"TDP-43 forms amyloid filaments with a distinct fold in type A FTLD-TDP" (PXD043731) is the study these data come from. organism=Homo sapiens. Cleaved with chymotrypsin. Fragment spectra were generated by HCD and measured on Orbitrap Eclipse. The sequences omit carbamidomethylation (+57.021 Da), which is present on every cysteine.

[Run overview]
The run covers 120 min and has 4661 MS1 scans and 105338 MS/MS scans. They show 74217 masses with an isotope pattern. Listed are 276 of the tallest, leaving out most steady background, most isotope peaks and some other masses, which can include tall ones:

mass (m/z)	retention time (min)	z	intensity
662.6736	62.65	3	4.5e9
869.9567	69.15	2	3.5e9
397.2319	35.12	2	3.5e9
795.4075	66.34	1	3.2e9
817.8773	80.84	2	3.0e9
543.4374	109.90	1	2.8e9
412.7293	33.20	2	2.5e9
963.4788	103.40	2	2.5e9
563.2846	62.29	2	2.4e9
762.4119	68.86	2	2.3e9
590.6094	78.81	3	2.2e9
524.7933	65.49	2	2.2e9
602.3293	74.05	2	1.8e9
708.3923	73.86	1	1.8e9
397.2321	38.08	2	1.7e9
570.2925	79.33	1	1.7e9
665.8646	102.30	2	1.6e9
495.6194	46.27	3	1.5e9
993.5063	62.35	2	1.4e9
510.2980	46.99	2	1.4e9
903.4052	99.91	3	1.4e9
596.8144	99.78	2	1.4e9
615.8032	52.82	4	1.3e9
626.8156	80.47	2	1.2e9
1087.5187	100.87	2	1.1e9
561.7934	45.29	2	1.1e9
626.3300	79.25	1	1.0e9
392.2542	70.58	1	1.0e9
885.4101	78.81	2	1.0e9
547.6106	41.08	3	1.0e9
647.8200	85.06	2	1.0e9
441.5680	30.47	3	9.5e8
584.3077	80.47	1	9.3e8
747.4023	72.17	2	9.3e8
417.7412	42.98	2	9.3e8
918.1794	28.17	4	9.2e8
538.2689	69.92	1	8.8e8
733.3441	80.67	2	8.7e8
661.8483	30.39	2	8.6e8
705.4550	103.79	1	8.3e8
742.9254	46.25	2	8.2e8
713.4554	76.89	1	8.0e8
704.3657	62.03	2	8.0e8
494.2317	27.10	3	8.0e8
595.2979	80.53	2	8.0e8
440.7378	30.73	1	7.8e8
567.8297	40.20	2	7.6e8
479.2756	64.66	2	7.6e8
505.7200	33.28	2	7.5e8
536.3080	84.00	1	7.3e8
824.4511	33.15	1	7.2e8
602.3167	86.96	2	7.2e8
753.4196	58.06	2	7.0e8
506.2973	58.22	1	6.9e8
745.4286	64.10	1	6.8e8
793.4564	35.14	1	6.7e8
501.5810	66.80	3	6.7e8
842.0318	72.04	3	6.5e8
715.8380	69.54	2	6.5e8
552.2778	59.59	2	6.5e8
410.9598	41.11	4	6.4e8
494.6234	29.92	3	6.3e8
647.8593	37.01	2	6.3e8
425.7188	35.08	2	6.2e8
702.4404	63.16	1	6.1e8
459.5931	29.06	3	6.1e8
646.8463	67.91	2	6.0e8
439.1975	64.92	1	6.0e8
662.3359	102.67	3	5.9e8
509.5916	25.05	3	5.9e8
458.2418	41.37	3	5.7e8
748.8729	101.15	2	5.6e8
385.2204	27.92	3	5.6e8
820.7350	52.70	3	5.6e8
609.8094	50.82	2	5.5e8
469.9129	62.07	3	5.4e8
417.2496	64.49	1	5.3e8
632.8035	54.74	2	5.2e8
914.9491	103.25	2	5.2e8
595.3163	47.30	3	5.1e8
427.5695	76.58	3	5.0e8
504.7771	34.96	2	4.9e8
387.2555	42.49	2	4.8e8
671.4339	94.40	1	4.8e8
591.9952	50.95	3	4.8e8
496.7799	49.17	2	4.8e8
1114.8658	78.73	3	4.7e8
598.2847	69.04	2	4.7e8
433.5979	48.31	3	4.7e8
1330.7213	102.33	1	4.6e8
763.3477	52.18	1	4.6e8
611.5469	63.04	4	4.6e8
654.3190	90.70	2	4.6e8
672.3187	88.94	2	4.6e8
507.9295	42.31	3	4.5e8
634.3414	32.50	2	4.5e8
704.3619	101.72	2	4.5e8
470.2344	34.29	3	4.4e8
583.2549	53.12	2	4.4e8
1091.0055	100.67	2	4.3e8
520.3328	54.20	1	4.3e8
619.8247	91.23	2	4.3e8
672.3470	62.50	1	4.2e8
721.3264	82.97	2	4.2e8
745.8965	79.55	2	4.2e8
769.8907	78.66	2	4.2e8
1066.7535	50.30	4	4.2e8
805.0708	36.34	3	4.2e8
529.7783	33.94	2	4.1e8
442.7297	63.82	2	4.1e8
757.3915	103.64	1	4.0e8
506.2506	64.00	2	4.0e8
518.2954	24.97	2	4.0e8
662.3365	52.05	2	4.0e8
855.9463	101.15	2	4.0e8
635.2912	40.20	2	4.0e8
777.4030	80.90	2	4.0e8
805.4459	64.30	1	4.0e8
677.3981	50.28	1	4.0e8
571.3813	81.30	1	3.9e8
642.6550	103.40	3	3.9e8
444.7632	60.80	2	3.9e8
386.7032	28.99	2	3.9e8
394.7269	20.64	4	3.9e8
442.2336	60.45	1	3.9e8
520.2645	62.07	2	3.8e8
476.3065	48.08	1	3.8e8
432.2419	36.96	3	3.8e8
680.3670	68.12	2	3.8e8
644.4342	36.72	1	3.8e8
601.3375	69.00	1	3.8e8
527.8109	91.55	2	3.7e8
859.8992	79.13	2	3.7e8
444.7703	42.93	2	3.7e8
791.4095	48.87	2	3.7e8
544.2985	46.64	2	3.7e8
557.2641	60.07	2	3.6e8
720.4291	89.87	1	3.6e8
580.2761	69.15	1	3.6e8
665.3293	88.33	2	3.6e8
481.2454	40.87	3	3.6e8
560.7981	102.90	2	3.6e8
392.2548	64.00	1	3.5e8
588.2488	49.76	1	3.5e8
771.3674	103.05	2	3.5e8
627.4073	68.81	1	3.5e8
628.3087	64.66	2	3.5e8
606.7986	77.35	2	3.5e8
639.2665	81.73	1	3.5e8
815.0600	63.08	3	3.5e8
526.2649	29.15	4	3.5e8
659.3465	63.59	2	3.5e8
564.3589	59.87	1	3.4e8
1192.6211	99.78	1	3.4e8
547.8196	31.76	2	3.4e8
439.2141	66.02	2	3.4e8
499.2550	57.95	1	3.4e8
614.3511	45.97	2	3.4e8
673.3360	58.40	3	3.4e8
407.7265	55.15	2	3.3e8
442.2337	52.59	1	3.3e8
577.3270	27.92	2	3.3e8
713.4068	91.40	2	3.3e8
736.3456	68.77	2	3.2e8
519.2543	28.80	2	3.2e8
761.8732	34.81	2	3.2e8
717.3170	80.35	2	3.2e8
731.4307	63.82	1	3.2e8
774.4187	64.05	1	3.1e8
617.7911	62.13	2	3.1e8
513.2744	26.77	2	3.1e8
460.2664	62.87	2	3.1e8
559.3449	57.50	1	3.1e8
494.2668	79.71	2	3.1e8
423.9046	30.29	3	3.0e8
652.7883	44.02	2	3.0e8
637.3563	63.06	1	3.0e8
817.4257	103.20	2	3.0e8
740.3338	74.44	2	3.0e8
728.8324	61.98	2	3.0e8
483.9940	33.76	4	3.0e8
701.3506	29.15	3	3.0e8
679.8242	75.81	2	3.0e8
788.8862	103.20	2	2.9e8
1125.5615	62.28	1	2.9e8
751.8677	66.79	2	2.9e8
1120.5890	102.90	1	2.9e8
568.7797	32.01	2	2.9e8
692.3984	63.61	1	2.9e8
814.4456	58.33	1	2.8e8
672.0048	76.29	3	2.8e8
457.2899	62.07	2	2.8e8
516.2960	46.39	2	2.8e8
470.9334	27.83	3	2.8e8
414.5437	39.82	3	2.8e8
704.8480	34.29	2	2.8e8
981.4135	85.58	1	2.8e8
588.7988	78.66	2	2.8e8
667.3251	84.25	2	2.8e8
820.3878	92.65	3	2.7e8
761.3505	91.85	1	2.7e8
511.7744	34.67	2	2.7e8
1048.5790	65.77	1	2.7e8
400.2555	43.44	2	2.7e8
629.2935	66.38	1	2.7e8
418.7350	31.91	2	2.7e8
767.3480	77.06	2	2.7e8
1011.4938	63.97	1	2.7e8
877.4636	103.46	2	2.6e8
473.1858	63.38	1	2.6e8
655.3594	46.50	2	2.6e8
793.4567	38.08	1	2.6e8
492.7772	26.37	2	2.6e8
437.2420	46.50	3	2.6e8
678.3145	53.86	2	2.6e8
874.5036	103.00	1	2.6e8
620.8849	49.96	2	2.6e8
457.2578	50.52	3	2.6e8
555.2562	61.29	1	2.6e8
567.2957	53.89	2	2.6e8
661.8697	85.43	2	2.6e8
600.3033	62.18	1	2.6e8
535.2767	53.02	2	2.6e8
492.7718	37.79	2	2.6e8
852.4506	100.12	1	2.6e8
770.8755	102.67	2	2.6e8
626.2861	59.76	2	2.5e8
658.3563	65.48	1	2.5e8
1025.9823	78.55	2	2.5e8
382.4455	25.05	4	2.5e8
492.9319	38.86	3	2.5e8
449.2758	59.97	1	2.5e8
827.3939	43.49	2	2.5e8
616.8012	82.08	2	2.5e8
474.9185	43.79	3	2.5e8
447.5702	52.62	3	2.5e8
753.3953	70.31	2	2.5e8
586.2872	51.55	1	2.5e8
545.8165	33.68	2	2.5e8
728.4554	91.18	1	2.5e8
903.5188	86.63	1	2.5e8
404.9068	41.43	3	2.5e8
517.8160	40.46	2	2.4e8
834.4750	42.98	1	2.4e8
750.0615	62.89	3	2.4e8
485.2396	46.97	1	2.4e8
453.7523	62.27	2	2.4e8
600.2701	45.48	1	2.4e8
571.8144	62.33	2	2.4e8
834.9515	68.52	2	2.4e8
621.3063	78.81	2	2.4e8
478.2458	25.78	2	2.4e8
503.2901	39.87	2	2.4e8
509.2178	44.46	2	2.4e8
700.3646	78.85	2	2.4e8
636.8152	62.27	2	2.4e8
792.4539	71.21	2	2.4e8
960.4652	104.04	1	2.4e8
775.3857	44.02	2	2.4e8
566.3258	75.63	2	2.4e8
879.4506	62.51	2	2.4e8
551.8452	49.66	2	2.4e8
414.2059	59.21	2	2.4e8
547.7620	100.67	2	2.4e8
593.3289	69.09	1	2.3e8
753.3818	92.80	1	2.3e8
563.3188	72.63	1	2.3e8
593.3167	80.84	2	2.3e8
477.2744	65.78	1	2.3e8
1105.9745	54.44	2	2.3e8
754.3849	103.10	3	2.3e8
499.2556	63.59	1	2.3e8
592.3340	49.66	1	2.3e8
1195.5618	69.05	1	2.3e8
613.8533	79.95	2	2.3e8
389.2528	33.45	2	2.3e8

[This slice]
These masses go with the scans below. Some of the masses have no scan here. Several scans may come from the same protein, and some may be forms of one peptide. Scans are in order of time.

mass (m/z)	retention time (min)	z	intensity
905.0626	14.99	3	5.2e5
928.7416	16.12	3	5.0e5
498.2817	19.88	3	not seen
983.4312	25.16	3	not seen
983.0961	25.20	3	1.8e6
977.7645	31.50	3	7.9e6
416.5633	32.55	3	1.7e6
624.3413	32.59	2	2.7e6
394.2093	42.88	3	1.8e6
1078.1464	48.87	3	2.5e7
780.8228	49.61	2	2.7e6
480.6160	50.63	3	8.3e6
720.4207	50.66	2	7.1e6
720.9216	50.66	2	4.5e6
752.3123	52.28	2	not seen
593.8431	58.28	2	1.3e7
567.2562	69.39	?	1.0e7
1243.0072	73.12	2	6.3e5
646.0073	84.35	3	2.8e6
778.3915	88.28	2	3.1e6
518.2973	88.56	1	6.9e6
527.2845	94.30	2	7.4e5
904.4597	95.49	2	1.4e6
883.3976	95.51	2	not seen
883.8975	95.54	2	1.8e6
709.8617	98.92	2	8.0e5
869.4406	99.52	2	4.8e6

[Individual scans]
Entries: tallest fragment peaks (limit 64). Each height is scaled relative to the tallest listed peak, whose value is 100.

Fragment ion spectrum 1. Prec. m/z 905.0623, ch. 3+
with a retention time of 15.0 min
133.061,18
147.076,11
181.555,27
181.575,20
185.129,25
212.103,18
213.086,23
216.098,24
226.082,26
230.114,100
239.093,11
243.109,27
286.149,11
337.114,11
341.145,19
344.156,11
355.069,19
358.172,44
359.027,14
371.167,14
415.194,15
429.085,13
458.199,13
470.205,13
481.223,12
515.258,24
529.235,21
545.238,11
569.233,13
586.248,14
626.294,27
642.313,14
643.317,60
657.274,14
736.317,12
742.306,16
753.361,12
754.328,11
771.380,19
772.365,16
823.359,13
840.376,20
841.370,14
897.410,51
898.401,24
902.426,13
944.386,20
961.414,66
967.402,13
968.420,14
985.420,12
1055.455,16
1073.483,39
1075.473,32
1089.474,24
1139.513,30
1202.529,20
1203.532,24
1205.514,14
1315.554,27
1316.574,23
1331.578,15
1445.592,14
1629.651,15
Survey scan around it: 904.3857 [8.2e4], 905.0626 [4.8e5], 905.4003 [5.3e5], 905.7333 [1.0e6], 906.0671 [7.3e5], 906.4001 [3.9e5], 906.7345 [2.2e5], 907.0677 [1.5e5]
Sequence: ASQQNQSGPSGNNQNQGNMQREPNQ
Conf.: probable, 90%
Protein: TAR DNA-binding protein 43 (TARDBP, Q13148)
Annotated peaks:
y(1): 147.076
y(2)-H2O: 243.109
y(3)-NH3: 341.145
internal SQQ: 344.156
y(3): 358.172
internal QQN: 371.167
b(4): 415.194
internal SQQN: 458.199
b(5): 529.235
y(5)-NH3: 626.294
y(5): 643.317
y(6)-H2O: 753.361
y(6): 771.380
b(9): 898.401
y(7): 902.426
b(10)-NH3: 968.420
b(10): 985.420
y(9)-H2O: 1055.455
y(9): 1073.483
y(22)-NH3++: 1205.514

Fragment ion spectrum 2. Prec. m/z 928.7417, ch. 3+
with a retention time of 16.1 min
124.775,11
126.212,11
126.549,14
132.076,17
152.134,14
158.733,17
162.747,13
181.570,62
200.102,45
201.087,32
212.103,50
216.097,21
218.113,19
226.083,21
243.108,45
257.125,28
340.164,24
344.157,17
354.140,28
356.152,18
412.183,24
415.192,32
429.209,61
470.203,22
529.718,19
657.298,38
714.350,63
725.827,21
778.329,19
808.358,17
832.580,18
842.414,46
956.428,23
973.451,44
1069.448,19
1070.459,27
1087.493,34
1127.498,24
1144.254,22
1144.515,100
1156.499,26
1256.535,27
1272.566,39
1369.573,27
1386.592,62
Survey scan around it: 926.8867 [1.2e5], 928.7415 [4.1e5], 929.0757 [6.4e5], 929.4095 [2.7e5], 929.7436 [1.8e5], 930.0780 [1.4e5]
Relative to scan 1, this peptide measures about 71.04 Da heavier. The peaks in common include that scan's b(4). Moved by the same mass: that scan's y(1) to 218.113 (y(2) here), y(3) to 429.209 (y(4) here), y(5) to 714.350 (y(6) here), y(6) to 842.414 (y(7) here), y(7) to 973.451 (y(8) here).
Sequence: ASQQNQSGPSGNNQNQGNMQREPNQA
Conf.: probable, 90%
Protein: TAR DNA-binding protein 43 (TARDBP, Q13148)
Annotated peaks:
y(2)-H2O: 200.102
y(2)-NH3: 201.087
internal PN: 212.103
internal SQ: 216.097
y(2): 218.113
internal QN: 243.108
internal QQ: 257.125
internal PNQ: 340.164
internal SQQ: 344.157
y(4)-NH3: 412.183
b(4): 415.192
y(4): 429.209
b(6): 657.298
y(6): 714.350
y(7): 842.414
y(8)-NH3: 956.428
y(8): 973.451
y(9)-NH3: 1070.459
y(9): 1087.493
y(10)-NH3: 1127.498
y(10): 1144.515
b(12): 1156.499
y(11): 1272.566
y(12)-NH3: 1369.573

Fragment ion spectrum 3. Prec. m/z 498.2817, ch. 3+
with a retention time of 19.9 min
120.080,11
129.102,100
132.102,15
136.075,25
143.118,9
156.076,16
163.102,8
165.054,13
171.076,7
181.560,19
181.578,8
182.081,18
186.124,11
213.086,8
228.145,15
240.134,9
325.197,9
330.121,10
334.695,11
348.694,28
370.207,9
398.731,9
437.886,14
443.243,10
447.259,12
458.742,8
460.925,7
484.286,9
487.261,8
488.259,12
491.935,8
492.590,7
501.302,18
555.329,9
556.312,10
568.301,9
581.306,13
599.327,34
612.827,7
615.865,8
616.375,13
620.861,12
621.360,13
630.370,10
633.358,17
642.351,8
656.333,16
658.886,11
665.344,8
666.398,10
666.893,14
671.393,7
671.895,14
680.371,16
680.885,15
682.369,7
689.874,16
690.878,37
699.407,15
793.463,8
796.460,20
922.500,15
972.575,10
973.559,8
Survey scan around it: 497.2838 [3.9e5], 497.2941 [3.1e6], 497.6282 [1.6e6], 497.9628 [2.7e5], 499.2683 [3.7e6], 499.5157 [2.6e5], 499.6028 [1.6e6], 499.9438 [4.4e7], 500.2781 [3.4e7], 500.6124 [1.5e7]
Sequence: ERGQKPPPTPSGKL via the M+1 peak
Conf.: probable, 90%
Protein: FERM, ARHGEF and pleckstrin domain-containing protein 1 (FARP1, Q9Y4F1)
Annotated peaks:
y(1): 132.102
b(6)++: 348.694
internal PSGK: 370.207
y(8)++: 398.731
y(9)++: 447.259
y(5)-NH3: 484.286
b(9)-H2O++: 487.261
prec-H2O+++: 491.935
y(5): 501.302
b(5)-H2O: 581.306
b(5): 599.327
y(7)-NH3: 682.369
y(7): 699.407
y(8): 796.460

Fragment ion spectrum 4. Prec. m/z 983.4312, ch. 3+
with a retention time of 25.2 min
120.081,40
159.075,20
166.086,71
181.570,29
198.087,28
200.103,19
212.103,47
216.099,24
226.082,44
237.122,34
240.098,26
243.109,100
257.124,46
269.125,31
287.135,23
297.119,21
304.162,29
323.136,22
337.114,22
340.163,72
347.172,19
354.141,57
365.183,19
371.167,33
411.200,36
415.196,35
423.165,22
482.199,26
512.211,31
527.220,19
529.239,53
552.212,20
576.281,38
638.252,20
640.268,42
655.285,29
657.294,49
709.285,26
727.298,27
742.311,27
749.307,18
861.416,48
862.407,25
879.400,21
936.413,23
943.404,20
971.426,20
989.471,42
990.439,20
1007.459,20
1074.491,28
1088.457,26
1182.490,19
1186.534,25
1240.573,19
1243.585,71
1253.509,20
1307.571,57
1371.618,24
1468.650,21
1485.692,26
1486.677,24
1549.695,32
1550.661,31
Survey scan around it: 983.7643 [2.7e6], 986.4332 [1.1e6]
Sequence: ASQQNQSGPSGNNQNQGNM[+15.9949]QREPNQAF via the M+1 peak
Conf.: confident, 98%
Protein: TAR DNA-binding protein 43 (TARDBP, Q13148)
Annotated peaks:
imm. F: 120.081
b(2): 159.075
y(1): 166.086
y(2): 237.122
b(3)-H2O: 269.125
b(3): 287.135
internal PNQ: 340.163
y(3)-H2O: 347.172
y(3): 365.183
internal QQN: 371.167
internal PNQA: 411.200
b(4): 415.196
b(5)-NH3: 512.211
b(5): 529.239
y(5): 576.281
b(6)-NH3: 640.268
b(6): 657.294
b(7)-NH3: 727.298
y(7): 861.416
y(8): 989.471
y(11)-CH4SO: 1243.585
b(13)-NH3: 1253.509
y(11): 1307.571
y(13): 1549.695

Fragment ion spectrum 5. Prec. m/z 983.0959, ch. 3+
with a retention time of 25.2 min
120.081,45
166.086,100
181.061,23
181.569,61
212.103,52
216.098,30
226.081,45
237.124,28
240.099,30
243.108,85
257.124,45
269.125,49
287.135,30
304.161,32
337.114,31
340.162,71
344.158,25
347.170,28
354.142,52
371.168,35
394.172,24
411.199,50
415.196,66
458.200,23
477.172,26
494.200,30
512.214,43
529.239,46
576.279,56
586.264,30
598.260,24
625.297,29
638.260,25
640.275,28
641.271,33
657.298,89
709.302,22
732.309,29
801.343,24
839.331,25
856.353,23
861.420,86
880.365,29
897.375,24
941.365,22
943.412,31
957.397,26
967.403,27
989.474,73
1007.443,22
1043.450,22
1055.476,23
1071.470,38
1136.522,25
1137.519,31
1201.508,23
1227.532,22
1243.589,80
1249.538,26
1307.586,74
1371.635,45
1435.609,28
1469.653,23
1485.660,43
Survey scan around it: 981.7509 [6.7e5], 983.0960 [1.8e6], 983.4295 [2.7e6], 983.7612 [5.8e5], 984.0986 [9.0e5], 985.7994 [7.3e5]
Compared with scan 2, the neutral mass is about 163.06 Da heavier. The peaks in common include scan 2's b(4) and b(6). Moved by the same mass: scan 2's y(8) to 1136.522 (y(9) here), y(10) to 1307.586 (y(11) here).
Sequence: ASQQNQSGPSGNNQNQGNM[+15.9949]QREPNQAF
Conf.: probable, 90%
Protein: TAR DNA-binding protein 43 (TARDBP, Q13148)
Annotated peaks:
imm. F: 120.081
y(1): 166.086
y(2): 237.124
b(3)-H2O: 269.125
b(3): 287.135
internal PNQ: 340.162
internal SQQ: 344.158
y(3)-H2O: 347.170
internal QQN: 371.168
internal PNQA: 411.199
b(4): 415.196
internal SQQN: 458.200
b(5)-NH3: 512.214
b(5): 529.239
y(5): 576.279
internal PSGNNQ: 598.260
b(6)-NH3: 640.275
b(6): 657.298
b(8): 801.343
y(7): 861.420
y(8): 989.474
y(9): 1136.522
y(9) isotope: 1137.519
y(22)-NH3++: 1201.508
y(11)-CH4SO: 1243.589
y(11): 1307.586
y(12)-CH4SO: 1371.635

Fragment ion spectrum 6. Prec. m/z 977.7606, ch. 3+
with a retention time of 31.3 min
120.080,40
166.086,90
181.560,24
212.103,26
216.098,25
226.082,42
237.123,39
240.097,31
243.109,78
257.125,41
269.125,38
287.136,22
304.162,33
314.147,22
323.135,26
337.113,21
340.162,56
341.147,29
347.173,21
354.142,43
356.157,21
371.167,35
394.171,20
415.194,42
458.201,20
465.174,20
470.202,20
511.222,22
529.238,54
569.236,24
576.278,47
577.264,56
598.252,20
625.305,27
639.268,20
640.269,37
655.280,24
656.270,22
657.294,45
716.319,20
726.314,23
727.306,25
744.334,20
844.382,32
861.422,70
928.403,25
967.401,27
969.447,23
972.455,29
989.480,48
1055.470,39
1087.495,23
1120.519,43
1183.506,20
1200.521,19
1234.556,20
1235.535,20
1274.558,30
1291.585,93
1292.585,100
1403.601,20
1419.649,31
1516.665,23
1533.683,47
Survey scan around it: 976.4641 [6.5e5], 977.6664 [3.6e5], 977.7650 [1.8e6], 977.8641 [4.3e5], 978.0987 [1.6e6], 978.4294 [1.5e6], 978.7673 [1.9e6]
Compared with scan 5, this peptide measures about 16.01 Da lighter. Recurring here: that scan's b(4), b(5), b(6), y(1), y(2), y(5), y(7) and y(8). Moved by the same mass: scan 5's y(9) to 1120.519, y(11) to 1291.585.
Sequence: ASQQNQSGPSGNNQNQGNMQREPNQAF
Conf.: confident, 99%
Protein: TAR DNA-binding protein 43 (TARDBP, Q13148)
Annotated peaks:
imm. F: 120.080
y(1): 166.086
internal PN: 212.103
internal SQ: 216.098
y(2): 237.123
internal QN: 243.109
internal QQ: 257.125
b(3)-H2O: 269.125
b(3): 287.136
internal NQA: 314.147
internal EPN-H2O: 323.135
internal PNQ: 340.162
internal EPN: 341.147
y(3)-H2O: 347.173
internal PSGN: 356.157
internal QQN: 371.167
b(4): 415.194
internal SQQN: 458.201
internal PSGNN: 470.202
b(5)-H2O: 511.222
b(5): 529.238
y(5): 576.278
b(6)-NH3: 640.269
b(6): 657.294
b(7)-H2O: 726.314
b(7)-NH3: 727.306
b(7): 744.334
y(7): 861.422
y(8)-NH3: 972.455
y(8): 989.480
y(9): 1120.519
y(10): 1234.556
y(11)-NH3: 1274.558
y(11): 1291.585
y(11) isotope: 1292.585
y(12): 1419.649
y(13)-NH3: 1516.665
y(13): 1533.683

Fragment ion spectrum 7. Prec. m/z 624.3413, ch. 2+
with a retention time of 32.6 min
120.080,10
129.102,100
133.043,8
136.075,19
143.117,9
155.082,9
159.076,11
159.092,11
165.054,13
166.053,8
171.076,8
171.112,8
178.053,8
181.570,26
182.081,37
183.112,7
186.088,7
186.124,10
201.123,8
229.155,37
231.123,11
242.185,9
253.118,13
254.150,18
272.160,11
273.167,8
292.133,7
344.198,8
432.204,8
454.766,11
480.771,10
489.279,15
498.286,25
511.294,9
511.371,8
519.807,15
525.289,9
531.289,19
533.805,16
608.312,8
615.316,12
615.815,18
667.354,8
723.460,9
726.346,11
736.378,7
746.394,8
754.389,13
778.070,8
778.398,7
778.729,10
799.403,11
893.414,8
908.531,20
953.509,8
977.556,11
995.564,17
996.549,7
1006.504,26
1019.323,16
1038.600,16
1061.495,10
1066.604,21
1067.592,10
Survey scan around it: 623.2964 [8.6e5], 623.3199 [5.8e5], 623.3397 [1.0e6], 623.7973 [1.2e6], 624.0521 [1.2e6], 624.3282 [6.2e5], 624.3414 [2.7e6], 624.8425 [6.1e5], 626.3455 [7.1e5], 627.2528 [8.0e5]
Sequence: IKLRPDANSAY
Conf.: confident, 99%
Protein: FERM, ARHGEF and pleckstrin domain-containing protein 1 (FARP1, Q9Y4F1)
Annotated peaks:
imm. Y: 136.075
y(1): 182.081
b(2): 242.185
y(2): 253.118
b(8)++: 454.766
b(9)-H2O++: 489.279
b(9)++: 498.286
b(4): 511.371
b(10)-NH3++: 525.289
b(10)++: 533.805
b(6): 723.460
y(8): 893.414
b(8): 908.531
b(9)-H2O: 977.556
b(9): 995.564
y(9): 1006.504
a(10): 1038.600
b(10): 1066.604

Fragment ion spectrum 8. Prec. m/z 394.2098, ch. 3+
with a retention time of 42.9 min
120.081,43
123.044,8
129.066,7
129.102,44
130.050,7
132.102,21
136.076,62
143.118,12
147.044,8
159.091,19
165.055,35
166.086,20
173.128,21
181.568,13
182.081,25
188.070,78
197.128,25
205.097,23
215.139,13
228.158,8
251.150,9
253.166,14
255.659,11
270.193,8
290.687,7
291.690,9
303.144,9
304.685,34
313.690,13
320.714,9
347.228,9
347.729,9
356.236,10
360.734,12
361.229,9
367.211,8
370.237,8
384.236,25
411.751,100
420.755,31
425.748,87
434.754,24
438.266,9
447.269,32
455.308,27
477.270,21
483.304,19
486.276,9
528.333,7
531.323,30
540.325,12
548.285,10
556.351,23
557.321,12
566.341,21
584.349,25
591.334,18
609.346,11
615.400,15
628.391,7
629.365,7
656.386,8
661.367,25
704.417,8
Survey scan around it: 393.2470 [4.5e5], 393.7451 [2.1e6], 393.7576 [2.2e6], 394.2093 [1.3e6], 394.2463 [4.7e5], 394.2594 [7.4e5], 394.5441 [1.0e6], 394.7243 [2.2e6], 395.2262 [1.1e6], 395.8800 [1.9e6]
Sequence: EIARRLEMY
Conf.: probable, 95%
Protein: FERM, ARHGEF and pleckstrin domain-containing protein 1 (FARP1, Q9Y4F1)
Annotated peaks:
imm. Y: 136.076
y(1): 182.081
a(2): 215.139
b(5)-H2O++: 304.685
b(5)++: 313.690
b(6)-H2O++: 361.229
b(6)++: 370.237
b(7)-H2O++: 425.748
b(7)++: 434.754
b(5)-NH3: 609.346

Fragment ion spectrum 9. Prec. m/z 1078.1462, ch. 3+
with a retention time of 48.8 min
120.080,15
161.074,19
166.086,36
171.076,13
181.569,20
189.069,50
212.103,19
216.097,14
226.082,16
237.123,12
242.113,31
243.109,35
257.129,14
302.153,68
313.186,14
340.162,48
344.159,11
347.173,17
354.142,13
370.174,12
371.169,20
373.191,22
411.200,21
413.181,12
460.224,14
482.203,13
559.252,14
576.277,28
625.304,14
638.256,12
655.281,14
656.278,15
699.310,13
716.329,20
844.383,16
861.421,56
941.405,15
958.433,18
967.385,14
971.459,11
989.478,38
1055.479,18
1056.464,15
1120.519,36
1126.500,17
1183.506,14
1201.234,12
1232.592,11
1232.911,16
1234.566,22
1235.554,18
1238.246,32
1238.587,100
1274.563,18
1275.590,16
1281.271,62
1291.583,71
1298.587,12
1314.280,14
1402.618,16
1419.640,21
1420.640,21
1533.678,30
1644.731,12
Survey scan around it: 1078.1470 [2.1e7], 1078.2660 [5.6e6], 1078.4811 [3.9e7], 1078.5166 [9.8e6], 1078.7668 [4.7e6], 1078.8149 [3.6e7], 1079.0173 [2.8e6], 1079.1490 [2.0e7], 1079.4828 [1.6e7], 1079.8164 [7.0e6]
Compared with scan 6, the neutral mass is about 301.16 Da heavier. Recurring here: that scan's y(5), y(7), y(8), y(9), y(10), y(11), y(12) and y(13). Shifted by that mass: scan 6's b(6) to 958.433 (b(9) here).
Sequence: GMLASQQNQSGPSGNNQNQGNMQREPNQAF
Conf.: confident, 99%
Protein: TAR DNA-binding protein 43 (TARDBP, Q13148)
Annotated peaks:
imm. F: 120.080
a(2): 161.074
y(1): 166.086
b(2): 189.069
internal PN: 212.103
internal SQ: 216.097
y(2): 237.123
internal SGP: 242.113
internal QN: 243.109
b(3): 302.153
internal PNQ: 340.162
y(3)-H2O: 347.173
internal QSGP: 370.174
internal QQN: 371.169
b(4): 373.191
internal PNQA: 411.200
b(5): 460.224
y(5)-NH3: 559.252
y(5): 576.277
b(7)-NH3: 699.310
y(7): 861.421
b(9)-NH3: 941.405
b(9): 958.433
y(8)-H2O: 971.459
y(8): 989.478
y(9): 1120.519
y(10): 1234.566
y(11)-NH3: 1274.563
y(11): 1291.583
y(12)-NH3: 1402.618
y(12): 1419.640
y(12) isotope: 1420.640
y(13): 1533.678

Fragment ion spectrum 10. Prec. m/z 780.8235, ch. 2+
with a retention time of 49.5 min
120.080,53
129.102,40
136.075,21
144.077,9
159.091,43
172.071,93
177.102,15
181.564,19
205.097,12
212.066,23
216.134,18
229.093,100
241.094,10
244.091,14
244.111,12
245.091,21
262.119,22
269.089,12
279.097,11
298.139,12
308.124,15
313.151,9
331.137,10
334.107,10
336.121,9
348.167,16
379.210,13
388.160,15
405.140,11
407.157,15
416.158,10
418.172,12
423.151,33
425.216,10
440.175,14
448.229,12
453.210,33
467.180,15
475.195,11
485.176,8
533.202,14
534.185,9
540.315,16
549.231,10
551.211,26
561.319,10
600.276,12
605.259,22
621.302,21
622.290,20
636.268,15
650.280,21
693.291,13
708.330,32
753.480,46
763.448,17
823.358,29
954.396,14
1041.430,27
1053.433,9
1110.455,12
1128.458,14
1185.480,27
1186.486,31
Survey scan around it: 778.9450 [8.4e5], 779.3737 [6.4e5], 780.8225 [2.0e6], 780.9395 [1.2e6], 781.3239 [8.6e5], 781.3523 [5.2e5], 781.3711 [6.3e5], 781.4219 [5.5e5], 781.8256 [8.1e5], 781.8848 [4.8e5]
Sequence: NGGFGSSMDSKSSGWG
Conf.: confident, 99%
Protein: TAR DNA-binding protein 43 (TARDBP, Q13148)
Annotated peaks:
imm. F: 120.080
a(2): 144.077
imm. W: 159.091
b(2): 172.071
internal GF-CO: 177.102
internal GF: 205.097
b(3)-NH3: 212.066
internal SK: 216.134
b(3): 229.093
y(2): 262.119
internal SGW: 331.137
internal SMD: 334.107
y(4)-H2O: 388.160
b(5)-NH3: 416.158
internal SSGW: 418.172
y(5)-H2O: 475.195
y(6): 621.302
y(7): 708.330
y(8): 823.358
y(9): 954.396
y(10): 1041.430
y(11)-H2O: 1110.455
y(11): 1128.458
y(12): 1185.480
y(12) isotope: 1186.486

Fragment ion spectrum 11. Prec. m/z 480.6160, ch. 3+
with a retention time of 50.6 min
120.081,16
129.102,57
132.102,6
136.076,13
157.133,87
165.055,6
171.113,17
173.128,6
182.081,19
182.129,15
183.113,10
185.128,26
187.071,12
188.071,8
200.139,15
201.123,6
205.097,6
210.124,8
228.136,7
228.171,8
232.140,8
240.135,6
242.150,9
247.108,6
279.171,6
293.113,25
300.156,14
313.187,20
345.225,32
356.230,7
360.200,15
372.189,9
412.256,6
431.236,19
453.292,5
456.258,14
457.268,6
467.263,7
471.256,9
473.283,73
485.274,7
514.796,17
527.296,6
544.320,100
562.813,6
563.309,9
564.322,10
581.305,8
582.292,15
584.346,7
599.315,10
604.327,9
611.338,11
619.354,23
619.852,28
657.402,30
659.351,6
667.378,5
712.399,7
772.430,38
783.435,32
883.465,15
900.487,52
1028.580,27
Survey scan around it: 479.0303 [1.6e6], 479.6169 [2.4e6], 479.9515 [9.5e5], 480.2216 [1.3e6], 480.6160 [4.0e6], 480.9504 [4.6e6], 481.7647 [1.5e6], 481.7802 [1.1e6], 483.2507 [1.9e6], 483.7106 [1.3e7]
Sequence: ALQVKQDLAQGRL
Conf.: confident, 99%
Protein: FERM, ARHGEF and pleckstrin domain-containing protein 1 (FARP1, Q9Y4F1)
Annotated peaks:
y(1): 132.102
a(2): 157.133
b(2): 185.128
internal QV-CO: 200.139
internal QV: 228.136
internal VK: 228.171
internal LQ: 242.150
internal DLA: 300.156
b(3): 313.187
y(3): 345.225
internal QVK: 356.230
internal KQD: 372.189
b(4): 412.256
y(4)-NH3: 456.258
internal VKQD: 471.256
y(4): 473.283
internal KQDL: 485.274
y(9)++: 514.796
y(5)-NH3: 527.296
y(5): 544.320
y(11)-H2O++: 619.354
y(11)-NH3++: 619.852
y(6): 657.402
y(7): 772.430
b(7): 783.435
y(8)-NH3: 883.465
y(8): 900.487
y(9): 1028.580

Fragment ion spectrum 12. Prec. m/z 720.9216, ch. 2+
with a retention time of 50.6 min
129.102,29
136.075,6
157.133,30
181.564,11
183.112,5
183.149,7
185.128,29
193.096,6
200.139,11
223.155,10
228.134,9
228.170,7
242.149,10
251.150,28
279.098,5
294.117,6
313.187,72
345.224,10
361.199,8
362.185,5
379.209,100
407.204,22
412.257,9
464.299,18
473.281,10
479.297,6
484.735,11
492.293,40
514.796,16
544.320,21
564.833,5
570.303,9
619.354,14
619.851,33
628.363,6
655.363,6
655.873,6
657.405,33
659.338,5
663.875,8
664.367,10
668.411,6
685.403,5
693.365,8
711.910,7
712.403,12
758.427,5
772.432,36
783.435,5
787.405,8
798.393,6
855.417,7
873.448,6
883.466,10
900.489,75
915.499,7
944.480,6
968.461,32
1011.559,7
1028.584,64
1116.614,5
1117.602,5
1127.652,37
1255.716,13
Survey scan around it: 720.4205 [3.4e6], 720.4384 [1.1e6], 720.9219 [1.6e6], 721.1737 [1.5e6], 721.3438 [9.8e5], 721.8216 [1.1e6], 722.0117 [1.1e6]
Sequence: ALQVKQDLAQGRL via the M+1 peak
Conf.: confident, 99%
Protein: FERM, ARHGEF and pleckstrin domain-containing protein 1 (FARP1, Q9Y4F1)
Annotated peaks:
a(2): 157.133
b(2): 185.128
internal QV-CO: 200.139
internal QV: 228.134
internal VK: 228.170
internal LQ: 242.149
b(3): 313.187
y(3): 345.224
b(4): 412.257
y(4): 473.281
y(9)++: 514.796
y(5): 544.320
y(11)-H2O++: 619.354
y(11)-NH3++: 619.851
y(11)++: 628.363
y(6): 657.405
b(6): 668.411
prec-NH3++: 711.910
y(7): 772.432
b(7): 783.435
y(8)-NH3: 883.466
y(8): 900.489
y(9)-NH3: 1011.559
y(9): 1028.584
y(10): 1127.652
y(11): 1255.716

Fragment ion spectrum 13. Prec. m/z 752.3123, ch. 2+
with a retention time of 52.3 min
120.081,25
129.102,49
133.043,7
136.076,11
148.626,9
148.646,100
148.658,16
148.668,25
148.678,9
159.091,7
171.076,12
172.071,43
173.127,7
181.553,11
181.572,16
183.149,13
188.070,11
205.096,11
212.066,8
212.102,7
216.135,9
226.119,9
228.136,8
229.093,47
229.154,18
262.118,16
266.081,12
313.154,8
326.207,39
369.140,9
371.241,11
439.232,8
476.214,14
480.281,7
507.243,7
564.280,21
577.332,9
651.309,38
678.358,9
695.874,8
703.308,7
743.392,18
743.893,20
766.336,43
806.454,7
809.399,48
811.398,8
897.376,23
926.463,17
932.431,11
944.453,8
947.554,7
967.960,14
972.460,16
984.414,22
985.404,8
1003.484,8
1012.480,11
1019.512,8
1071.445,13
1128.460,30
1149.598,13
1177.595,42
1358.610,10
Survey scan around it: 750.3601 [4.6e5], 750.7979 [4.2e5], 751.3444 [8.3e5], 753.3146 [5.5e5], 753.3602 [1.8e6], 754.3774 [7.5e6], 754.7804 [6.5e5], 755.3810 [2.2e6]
Relative to scan 10, this peptide measures about 57.02 Da lighter. The peaks in common include that scan's b(2) and b(3). Moved by the same mass: scan 10's y(2) to 205.096 (y(1) here), y(6) to 564.280 (y(5) here), y(7) to 651.309 (y(6) here), y(8) to 766.336 (y(7) here), y(9) to 897.376 (y(8) here).
Sequence: NGGFGSSMDSKSSGW
Conf.: confident, 99%
Protein: TAR DNA-binding protein 43 (TARDBP, Q13148)
Annotated peaks:
imm. F: 120.081
imm. W: 159.091
b(2): 172.071
y(1): 205.096
b(3)-NH3: 212.066
b(3): 229.093
y(2): 262.118
y(5): 564.280
y(6): 651.309
y(7): 766.336
y(8): 897.376
y(9): 984.414
y(10): 1071.445
y(11): 1128.460

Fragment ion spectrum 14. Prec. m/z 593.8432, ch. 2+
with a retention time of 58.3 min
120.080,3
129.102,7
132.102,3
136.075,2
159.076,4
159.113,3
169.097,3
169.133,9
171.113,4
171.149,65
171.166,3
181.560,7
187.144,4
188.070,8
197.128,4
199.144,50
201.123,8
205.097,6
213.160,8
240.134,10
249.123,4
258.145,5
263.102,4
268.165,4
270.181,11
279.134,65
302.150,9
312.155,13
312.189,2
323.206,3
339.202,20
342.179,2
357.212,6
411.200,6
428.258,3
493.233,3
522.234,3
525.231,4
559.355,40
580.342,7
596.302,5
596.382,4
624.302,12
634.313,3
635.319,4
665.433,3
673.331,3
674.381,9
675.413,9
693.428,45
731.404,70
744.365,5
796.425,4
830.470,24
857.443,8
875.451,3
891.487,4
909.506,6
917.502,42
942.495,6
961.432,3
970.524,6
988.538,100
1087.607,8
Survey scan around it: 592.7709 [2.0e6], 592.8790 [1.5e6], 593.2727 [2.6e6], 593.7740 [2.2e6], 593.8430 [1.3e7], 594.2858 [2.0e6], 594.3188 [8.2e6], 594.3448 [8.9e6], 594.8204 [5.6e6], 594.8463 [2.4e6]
Sequence: VVASVGDSRAIL
Conf.: confident, 99%
Protein: Protein phosphatase Mn(2+)-dependent 1K (PPM1K, Q8N3J5)
Annotated peaks:
y(1): 132.102
internal AS: 159.076
internal VA: 171.113
a(2): 171.149
b(2): 199.144
internal VAS-H2O: 240.134
internal VAS: 258.145
b(3): 270.181
b(4)-H2O: 339.202
b(4): 357.212
internal SRAI: 428.258
y(5): 559.355
y(6): 674.381
y(7): 731.404
y(8): 830.470
y(9): 917.502
b(10): 942.495
y(10)-H2O: 970.524
y(10): 988.538
y(11): 1087.607

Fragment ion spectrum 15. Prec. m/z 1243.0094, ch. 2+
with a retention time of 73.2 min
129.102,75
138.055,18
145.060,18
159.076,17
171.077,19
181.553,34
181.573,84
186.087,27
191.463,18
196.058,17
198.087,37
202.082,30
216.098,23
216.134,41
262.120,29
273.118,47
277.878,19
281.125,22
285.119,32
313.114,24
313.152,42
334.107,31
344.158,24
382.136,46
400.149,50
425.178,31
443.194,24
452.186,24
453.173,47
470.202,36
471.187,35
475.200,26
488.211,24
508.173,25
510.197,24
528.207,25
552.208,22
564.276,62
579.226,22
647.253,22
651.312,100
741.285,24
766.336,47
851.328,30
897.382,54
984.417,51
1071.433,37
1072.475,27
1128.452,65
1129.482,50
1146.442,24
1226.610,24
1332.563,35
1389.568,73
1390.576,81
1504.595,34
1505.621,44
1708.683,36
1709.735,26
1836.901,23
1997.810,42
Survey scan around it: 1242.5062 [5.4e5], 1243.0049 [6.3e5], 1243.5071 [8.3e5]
Sequence: GSASNAGSGSGFN[+0.9840]GGFGSSMDSKSSGW via the M+1 peak
Conf.: probable, 90%
Protein: TAR DNA-binding protein 43 (TARDBP, Q13148)
Annotated peaks:
b(2): 145.060
internal SA: 159.076
internal NA: 186.087
b(3)-H2O: 198.087
internal SN: 202.082
b(3): 216.098
internal SK: 216.134
y(2): 262.120
internal ASN: 273.118
b(4)-H2O: 285.119
internal SMD: 334.107
internal ASNA: 344.158
b(5)-NH3: 400.149
b(6)-H2O: 470.202
b(6)-NH3: 471.187
b(6): 488.211
b(7)-NH3: 528.207
y(5): 564.276
y(6): 651.312
y(7): 766.336
y(8): 897.382
y(9): 984.417
y(10): 1071.433
y(11): 1128.452
y(13): 1332.563
y(14): 1389.568
y(14) isotope: 1390.576
y(15): 1504.595
y(17): 1708.683

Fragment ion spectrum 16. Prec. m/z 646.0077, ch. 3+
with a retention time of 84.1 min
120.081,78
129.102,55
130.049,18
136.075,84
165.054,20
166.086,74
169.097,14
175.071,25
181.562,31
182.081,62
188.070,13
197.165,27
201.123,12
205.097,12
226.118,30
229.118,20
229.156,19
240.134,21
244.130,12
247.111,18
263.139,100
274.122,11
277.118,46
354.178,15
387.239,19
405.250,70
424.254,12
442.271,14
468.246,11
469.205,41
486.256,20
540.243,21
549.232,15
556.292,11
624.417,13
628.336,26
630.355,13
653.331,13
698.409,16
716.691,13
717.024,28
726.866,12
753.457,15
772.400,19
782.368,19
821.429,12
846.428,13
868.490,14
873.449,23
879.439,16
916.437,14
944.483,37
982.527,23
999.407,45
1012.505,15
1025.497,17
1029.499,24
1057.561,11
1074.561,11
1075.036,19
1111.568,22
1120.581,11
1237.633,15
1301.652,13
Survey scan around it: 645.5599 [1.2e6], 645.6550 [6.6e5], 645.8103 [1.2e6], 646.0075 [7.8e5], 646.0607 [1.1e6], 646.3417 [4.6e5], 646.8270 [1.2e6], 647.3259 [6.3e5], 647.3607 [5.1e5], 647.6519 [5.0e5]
Sequence: KYIPQQDALEDKIVEF
Conf.: probable, 90%
Protein: FERM, ARHGEF and pleckstrin domain-containing protein 1 (FARP1, Q9Y4F1)
Annotated peaks:
imm. F: 120.081
imm. Y: 136.075
y(1): 166.086
y(2)-H2O: 277.118
internal PQQ: 354.178
b(3)-H2O: 387.239
b(3): 405.250
internal PQQD: 469.205
internal LEDK: 486.256
internal PQQDA: 540.243
b(5): 630.355
b(7): 873.449
y(7): 879.439
b(8): 944.483
b(9): 1057.561
b(11): 1301.652

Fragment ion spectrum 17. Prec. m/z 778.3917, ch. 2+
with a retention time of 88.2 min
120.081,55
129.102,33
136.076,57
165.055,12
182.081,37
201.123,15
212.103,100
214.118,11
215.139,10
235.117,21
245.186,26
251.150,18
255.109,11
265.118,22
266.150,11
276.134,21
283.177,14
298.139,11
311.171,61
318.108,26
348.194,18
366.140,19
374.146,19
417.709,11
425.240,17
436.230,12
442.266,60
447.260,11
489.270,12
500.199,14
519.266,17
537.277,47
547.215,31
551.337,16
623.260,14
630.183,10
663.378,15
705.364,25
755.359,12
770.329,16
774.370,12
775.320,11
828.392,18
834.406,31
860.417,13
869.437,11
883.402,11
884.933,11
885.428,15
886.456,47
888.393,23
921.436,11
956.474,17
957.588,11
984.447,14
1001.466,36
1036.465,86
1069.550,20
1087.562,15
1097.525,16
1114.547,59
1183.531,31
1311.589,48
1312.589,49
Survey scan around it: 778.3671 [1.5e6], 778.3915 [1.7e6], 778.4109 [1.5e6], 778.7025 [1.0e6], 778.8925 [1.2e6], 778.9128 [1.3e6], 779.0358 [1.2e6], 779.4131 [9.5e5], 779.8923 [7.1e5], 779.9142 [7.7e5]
Sequence: HIGQTPAESDFQLL
Conf.: confident, 99%
Protein: FERM, ARHGEF and pleckstrin domain-containing protein 1 (FARP1, Q9Y4F1)
Annotated peaks:
imm. F: 120.081
y(2): 245.186
b(2): 251.150
internal PAE: 298.139
b(8)++: 417.709
b(4): 436.230
internal PAESD: 500.199
b(5)-H2O: 519.266
b(5): 537.277
b(7): 705.364
b(8): 834.406
b(9): 921.436
b(10): 1036.465
b(11): 1183.531
b(12): 1311.589
b(12) isotope: 1312.589

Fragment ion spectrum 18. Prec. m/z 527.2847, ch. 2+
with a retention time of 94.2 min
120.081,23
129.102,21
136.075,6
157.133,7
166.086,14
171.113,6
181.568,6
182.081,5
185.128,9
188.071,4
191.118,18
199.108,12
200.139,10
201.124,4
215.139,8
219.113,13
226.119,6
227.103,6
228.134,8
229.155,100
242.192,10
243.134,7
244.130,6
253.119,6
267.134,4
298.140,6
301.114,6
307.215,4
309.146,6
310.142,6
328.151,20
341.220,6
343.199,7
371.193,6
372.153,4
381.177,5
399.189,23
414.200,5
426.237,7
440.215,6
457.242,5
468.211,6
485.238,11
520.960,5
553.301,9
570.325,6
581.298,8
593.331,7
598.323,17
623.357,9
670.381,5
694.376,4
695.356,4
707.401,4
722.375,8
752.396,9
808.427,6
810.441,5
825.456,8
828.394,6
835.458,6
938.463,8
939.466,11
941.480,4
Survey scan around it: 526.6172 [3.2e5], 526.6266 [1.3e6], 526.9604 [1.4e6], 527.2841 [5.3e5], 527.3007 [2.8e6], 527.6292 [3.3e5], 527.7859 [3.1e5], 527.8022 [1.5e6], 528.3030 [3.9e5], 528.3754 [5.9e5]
Sequence: AFLEIDKAF
Conf.: probable, 90%
Protein: Protein phosphatase Mn(2+)-dependent 1K (PPM1K, Q8N3J5)
Annotated peaks:
imm. F: 120.081
y(1): 166.086
a(2): 191.118
b(2): 219.113
y(5): 593.331
y(6): 722.375
y(7): 835.458

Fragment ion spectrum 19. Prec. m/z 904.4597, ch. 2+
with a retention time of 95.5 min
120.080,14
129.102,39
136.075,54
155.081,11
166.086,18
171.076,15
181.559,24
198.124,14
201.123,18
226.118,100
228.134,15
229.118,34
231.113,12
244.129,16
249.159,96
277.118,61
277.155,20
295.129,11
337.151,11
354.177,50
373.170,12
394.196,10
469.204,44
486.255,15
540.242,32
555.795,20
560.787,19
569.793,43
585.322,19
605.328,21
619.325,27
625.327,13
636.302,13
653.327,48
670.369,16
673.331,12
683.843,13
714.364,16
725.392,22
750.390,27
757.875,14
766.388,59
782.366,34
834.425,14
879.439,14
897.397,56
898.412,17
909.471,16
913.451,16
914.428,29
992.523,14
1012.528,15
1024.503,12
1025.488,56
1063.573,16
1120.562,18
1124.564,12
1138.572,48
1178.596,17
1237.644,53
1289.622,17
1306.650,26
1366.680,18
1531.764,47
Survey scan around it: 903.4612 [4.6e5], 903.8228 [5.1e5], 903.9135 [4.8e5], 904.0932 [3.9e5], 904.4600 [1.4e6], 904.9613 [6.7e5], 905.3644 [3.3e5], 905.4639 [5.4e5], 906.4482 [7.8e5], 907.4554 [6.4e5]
Relative to scan 16, the neutral mass is about 128.10 Da lighter. Shared peaks include scan 16's y(1) and y(7). Moved by the same mass: scan 16's b(3) to 277.155 (b(2) here).
Sequence: YIPQQDALEDKIVEF
Conf.: confident, 99%
Protein: FERM, ARHGEF and pleckstrin domain-containing protein 1 (FARP1, Q9Y4F1)
Annotated peaks:
imm. F: 120.080
imm. Y: 136.075
y(1): 166.086
a(2): 249.159
y(2)-H2O: 277.118
b(2): 277.155
y(2): 295.129
internal PQQ: 354.177
internal EDK: 373.170
y(3): 394.196
internal PQQD: 469.204
internal LEDK: 486.255
internal PQQDA: 540.242
internal PQQDAL: 653.327
y(13)-NH3++: 757.875
y(13)++: 766.388
y(7): 879.439
y(8): 992.523
y(9): 1063.573
y(10): 1178.596
y(11)-NH3: 1289.622
y(11): 1306.650
y(13): 1531.764

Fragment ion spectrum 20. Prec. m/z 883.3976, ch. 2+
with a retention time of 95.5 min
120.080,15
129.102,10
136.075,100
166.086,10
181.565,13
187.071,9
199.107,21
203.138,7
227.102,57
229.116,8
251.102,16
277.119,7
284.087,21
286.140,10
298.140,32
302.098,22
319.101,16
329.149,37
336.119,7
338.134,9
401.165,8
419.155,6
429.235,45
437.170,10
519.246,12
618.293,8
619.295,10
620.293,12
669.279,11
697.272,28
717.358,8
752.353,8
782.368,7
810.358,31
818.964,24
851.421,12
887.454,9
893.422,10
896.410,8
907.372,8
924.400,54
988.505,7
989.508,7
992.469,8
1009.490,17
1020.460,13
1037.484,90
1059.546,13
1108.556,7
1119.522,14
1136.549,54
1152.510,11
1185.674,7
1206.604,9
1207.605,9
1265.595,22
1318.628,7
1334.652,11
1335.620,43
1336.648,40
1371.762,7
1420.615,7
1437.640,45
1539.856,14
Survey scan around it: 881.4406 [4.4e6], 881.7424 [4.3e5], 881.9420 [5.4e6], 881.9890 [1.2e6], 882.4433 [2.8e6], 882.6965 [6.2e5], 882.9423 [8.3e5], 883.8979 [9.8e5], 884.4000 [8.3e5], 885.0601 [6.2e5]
Sequence: DAVCNHLNLVEGDYF
Conf.: confident, 99%
Protein: FERM, ARHGEF and pleckstrin domain-containing protein 1 (FARP1, Q9Y4F1)
Annotated peaks:
imm. F: 120.080
imm. Y: 136.075
y(1): 166.086
b(2): 187.071
internal VE: 229.116
internal EGD-H2O: 284.087
b(3): 286.140
internal EGD: 302.098
y(2): 329.149
internal GDY: 336.119
internal VEGD: 401.165
b(9)++: 519.246
a(6): 669.279
b(6): 697.272
b(7): 810.358
a(8): 896.410
b(8)-NH3: 907.372
b(8): 924.400
a(9): 1009.490
b(9)-NH3: 1020.460
b(9): 1037.484
a(10): 1108.556
b(10)-NH3: 1119.522
b(10): 1136.549
b(11): 1265.595
b(13)-NH3: 1420.615
b(13): 1437.640

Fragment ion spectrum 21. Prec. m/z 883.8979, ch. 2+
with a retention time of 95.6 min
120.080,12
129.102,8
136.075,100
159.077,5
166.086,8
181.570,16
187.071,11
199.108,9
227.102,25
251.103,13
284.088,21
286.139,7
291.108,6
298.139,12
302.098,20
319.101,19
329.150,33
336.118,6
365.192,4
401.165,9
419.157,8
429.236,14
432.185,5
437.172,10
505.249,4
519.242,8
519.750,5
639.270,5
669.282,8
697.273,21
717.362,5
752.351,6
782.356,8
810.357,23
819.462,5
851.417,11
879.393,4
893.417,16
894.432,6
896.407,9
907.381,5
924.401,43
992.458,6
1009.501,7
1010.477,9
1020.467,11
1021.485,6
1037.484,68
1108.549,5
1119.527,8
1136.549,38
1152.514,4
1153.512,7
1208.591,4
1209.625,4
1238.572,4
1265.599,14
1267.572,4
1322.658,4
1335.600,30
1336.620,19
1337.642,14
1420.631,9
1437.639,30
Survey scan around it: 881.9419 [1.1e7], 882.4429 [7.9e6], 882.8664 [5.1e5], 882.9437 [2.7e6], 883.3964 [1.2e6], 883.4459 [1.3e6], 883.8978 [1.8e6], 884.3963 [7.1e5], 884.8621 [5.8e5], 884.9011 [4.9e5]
Sequence: DAVCNHLNLVEGDYF via the M+1 peak
Conf.: confident, 99%
Protein: FERM, ARHGEF and pleckstrin domain-containing protein 1 (FARP1, Q9Y4F1)
Annotated peaks:
imm. F: 120.080
imm. Y: 136.075
a(2): 159.077
y(1): 166.086
b(2): 187.071
internal EGD-H2O: 284.088
b(3): 286.139
internal EGD: 302.098
y(2): 329.150
internal GDY: 336.118
internal NHL: 365.192
internal VEGD: 401.165
b(9)++: 519.242
a(6): 669.282
b(6): 697.273
a(7): 782.356
b(7): 810.357
a(8): 896.407
b(8)-NH3: 907.381
b(8): 924.401
b(9)-NH3: 1020.467
b(9): 1037.484
a(10): 1108.549
b(10)-NH3: 1119.527
b(10): 1136.549
b(11): 1265.599
b(13): 1437.639

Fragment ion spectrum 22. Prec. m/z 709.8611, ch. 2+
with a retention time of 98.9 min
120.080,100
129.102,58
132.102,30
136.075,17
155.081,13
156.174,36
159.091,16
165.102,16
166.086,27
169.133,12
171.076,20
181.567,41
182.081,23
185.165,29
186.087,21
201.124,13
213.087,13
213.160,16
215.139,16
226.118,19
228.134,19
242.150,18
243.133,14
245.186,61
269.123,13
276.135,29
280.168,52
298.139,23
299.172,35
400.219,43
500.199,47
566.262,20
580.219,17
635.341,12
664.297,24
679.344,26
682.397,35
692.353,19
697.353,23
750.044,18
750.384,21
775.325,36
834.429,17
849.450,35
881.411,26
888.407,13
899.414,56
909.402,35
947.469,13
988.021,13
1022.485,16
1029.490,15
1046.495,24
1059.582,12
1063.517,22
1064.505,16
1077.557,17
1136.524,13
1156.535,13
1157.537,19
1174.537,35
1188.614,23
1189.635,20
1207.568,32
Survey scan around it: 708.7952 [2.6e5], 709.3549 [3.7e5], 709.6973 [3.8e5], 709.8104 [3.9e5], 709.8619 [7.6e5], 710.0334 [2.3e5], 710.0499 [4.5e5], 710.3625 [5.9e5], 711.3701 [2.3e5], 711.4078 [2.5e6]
Compared with scan 17, the neutral mass is about 137.06 Da lighter. Recurring here: scan 17's y(2). Moved by the same mass: that scan's b(4) to 299.172 (b(3) here), b(5) to 400.219 (b(4) here), b(8) to 697.353 (b(7) here), b(10) to 899.414 (b(9) here), b(12) to 1174.537 (b(11) here).
Sequence: IGQTPAESDFQLL
Conf.: confident, 99%
Protein: FERM, ARHGEF and pleckstrin domain-containing protein 1 (FARP1, Q9Y4F1)
Annotated peaks:
imm. F: 120.080
y(1): 132.102
y(2): 245.186
internal PAE: 298.139
b(3): 299.172
b(4): 400.219
internal PAESD: 500.199
y(5): 635.341
b(7)-H2O: 679.344
b(7): 697.353
b(9): 899.414
b(11)-H2O: 1156.535
b(11): 1174.537

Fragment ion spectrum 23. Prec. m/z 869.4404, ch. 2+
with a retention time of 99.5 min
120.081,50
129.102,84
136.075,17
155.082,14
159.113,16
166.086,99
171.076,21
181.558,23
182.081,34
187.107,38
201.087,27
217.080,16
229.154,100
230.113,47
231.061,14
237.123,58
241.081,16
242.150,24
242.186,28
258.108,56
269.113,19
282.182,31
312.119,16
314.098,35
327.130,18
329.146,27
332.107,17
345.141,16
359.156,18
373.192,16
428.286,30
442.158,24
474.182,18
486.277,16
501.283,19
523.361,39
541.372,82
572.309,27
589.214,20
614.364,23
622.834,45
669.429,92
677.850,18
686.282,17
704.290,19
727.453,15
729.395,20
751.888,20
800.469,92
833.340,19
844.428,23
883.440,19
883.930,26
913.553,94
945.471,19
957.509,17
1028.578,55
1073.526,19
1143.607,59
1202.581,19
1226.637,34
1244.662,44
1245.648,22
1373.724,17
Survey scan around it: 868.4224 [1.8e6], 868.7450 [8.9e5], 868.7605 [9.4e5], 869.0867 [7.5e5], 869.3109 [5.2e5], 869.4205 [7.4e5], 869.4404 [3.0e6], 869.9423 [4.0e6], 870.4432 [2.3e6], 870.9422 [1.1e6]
Sequence: VSIKIQMLDDTQEAF
Conf.: confident, 99%
Protein: FERM, ARHGEF and pleckstrin domain-containing protein 1 (FARP1, Q9Y4F1)
Annotated peaks:
imm. F: 120.081
a(2): 159.113
y(1): 166.086
b(2): 187.107
internal EA: 201.087
internal DT: 217.080
internal TQ: 230.113
internal DD: 231.061
y(2): 237.123
internal IQ: 242.150
internal IK: 242.186
internal QE: 258.108
b(3)-H2O: 282.182
internal DDT-H2O: 314.098
internal DTQ-H2O: 327.130
internal QEA: 329.146
internal DDT: 332.107
internal DTQ: 345.141
internal TQE: 359.156
internal IQM: 373.192
b(4): 428.286
internal DTQE: 474.182
internal IQML: 486.277
internal KIQM: 501.283
b(5)-H2O: 523.361
b(5): 541.372
b(10)++: 572.309
b(11)++: 622.834
b(6): 669.429
b(12)-H2O++: 677.850
b(7): 800.469
b(8): 913.553
b(9): 1028.578
b(10): 1143.607
b(11)-H2O: 1226.637
b(11): 1244.662

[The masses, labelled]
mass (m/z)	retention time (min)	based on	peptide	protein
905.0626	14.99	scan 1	ASQQNQSGPSGNNQNQGNMQREPNQ	TARDBP
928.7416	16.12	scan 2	ASQQNQSGPSGNNQNQGNMQREPNQA	TARDBP
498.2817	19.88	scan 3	ERGQKPPPTPSGKL via the M+1 peak	FARP1
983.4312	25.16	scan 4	ASQQNQSGPSGNNQNQGNM[+15.9949]QREPNQAF via the M+1 peak	TARDBP
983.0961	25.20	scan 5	ASQQNQSGPSGNNQNQGNM[+15.9949]QREPNQAF	TARDBP
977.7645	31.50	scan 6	ASQQNQSGPSGNNQNQGNMQREPNQAF	TARDBP
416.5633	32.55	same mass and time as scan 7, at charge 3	IKLRPDANSAY	FARP1
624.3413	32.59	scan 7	IKLRPDANSAY	FARP1
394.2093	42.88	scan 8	EIARRLEMY	FARP1
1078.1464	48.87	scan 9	GMLASQQNQSGPSGNNQNQGNMQREPNQAF	TARDBP
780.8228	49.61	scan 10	NGGFGSSMDSKSSGWG	TARDBP
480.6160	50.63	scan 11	ALQVKQDLAQGRL	FARP1
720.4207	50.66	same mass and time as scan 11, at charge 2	ALQVKQDLAQGRL	FARP1
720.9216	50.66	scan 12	ALQVKQDLAQGRL via the M+1 peak	FARP1
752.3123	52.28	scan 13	NGGFGSSMDSKSSGW	TARDBP
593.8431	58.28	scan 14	VVASVGDSRAIL	PPM1K
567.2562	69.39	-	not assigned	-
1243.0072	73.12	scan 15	GSASNAGSGSGFN[+0.9840]GGFGSSMDSKSSGW via the M+1 peak	TARDBP
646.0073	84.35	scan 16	KYIPQQDALEDKIVEF	FARP1
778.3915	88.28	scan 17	HIGQTPAESDFQLL	FARP1
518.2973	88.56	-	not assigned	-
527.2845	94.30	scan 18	AFLEIDKAF	PPM1K
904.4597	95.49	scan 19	YIPQQDALEDKIVEF	FARP1
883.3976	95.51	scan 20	DAVCNHLNLVEGDYF	FARP1
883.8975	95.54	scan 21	DAVCNHLNLVEGDYF via the M+1 peak	FARP1
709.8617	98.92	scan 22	IGQTPAESDFQLL	FARP1
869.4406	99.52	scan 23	VSIKIQMLDDTQEAF	FARP1

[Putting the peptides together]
- Scans 1, 2, 4, 5, 6, 9, 10, 13 and 15: 7 peptides of TAR DNA-binding protein 43 (TARDBP, Q13148). These scans cover residues 338-367 and 386-413 of its 414 residues.
- Scans 3, 7, 8, 11, 12, 16, 17, 19, 20, 21, 22 and 23: 10 peptides of FERM, ARHGEF and pleckstrin domain-containing protein 1 (FARP1, Q9Y4F1). These scans cover residues 26-54, 67-81, 137-149, 184-199, 203-225 and 278-288 of its 1045 residues.
- Scans 14 and 18: 2 peptides of Protein phosphatase Mn(2+)-dependent 1K (PPM1K, Q8N3J5). These scans cover residues 163-171 and 202-213 of its 372 residues.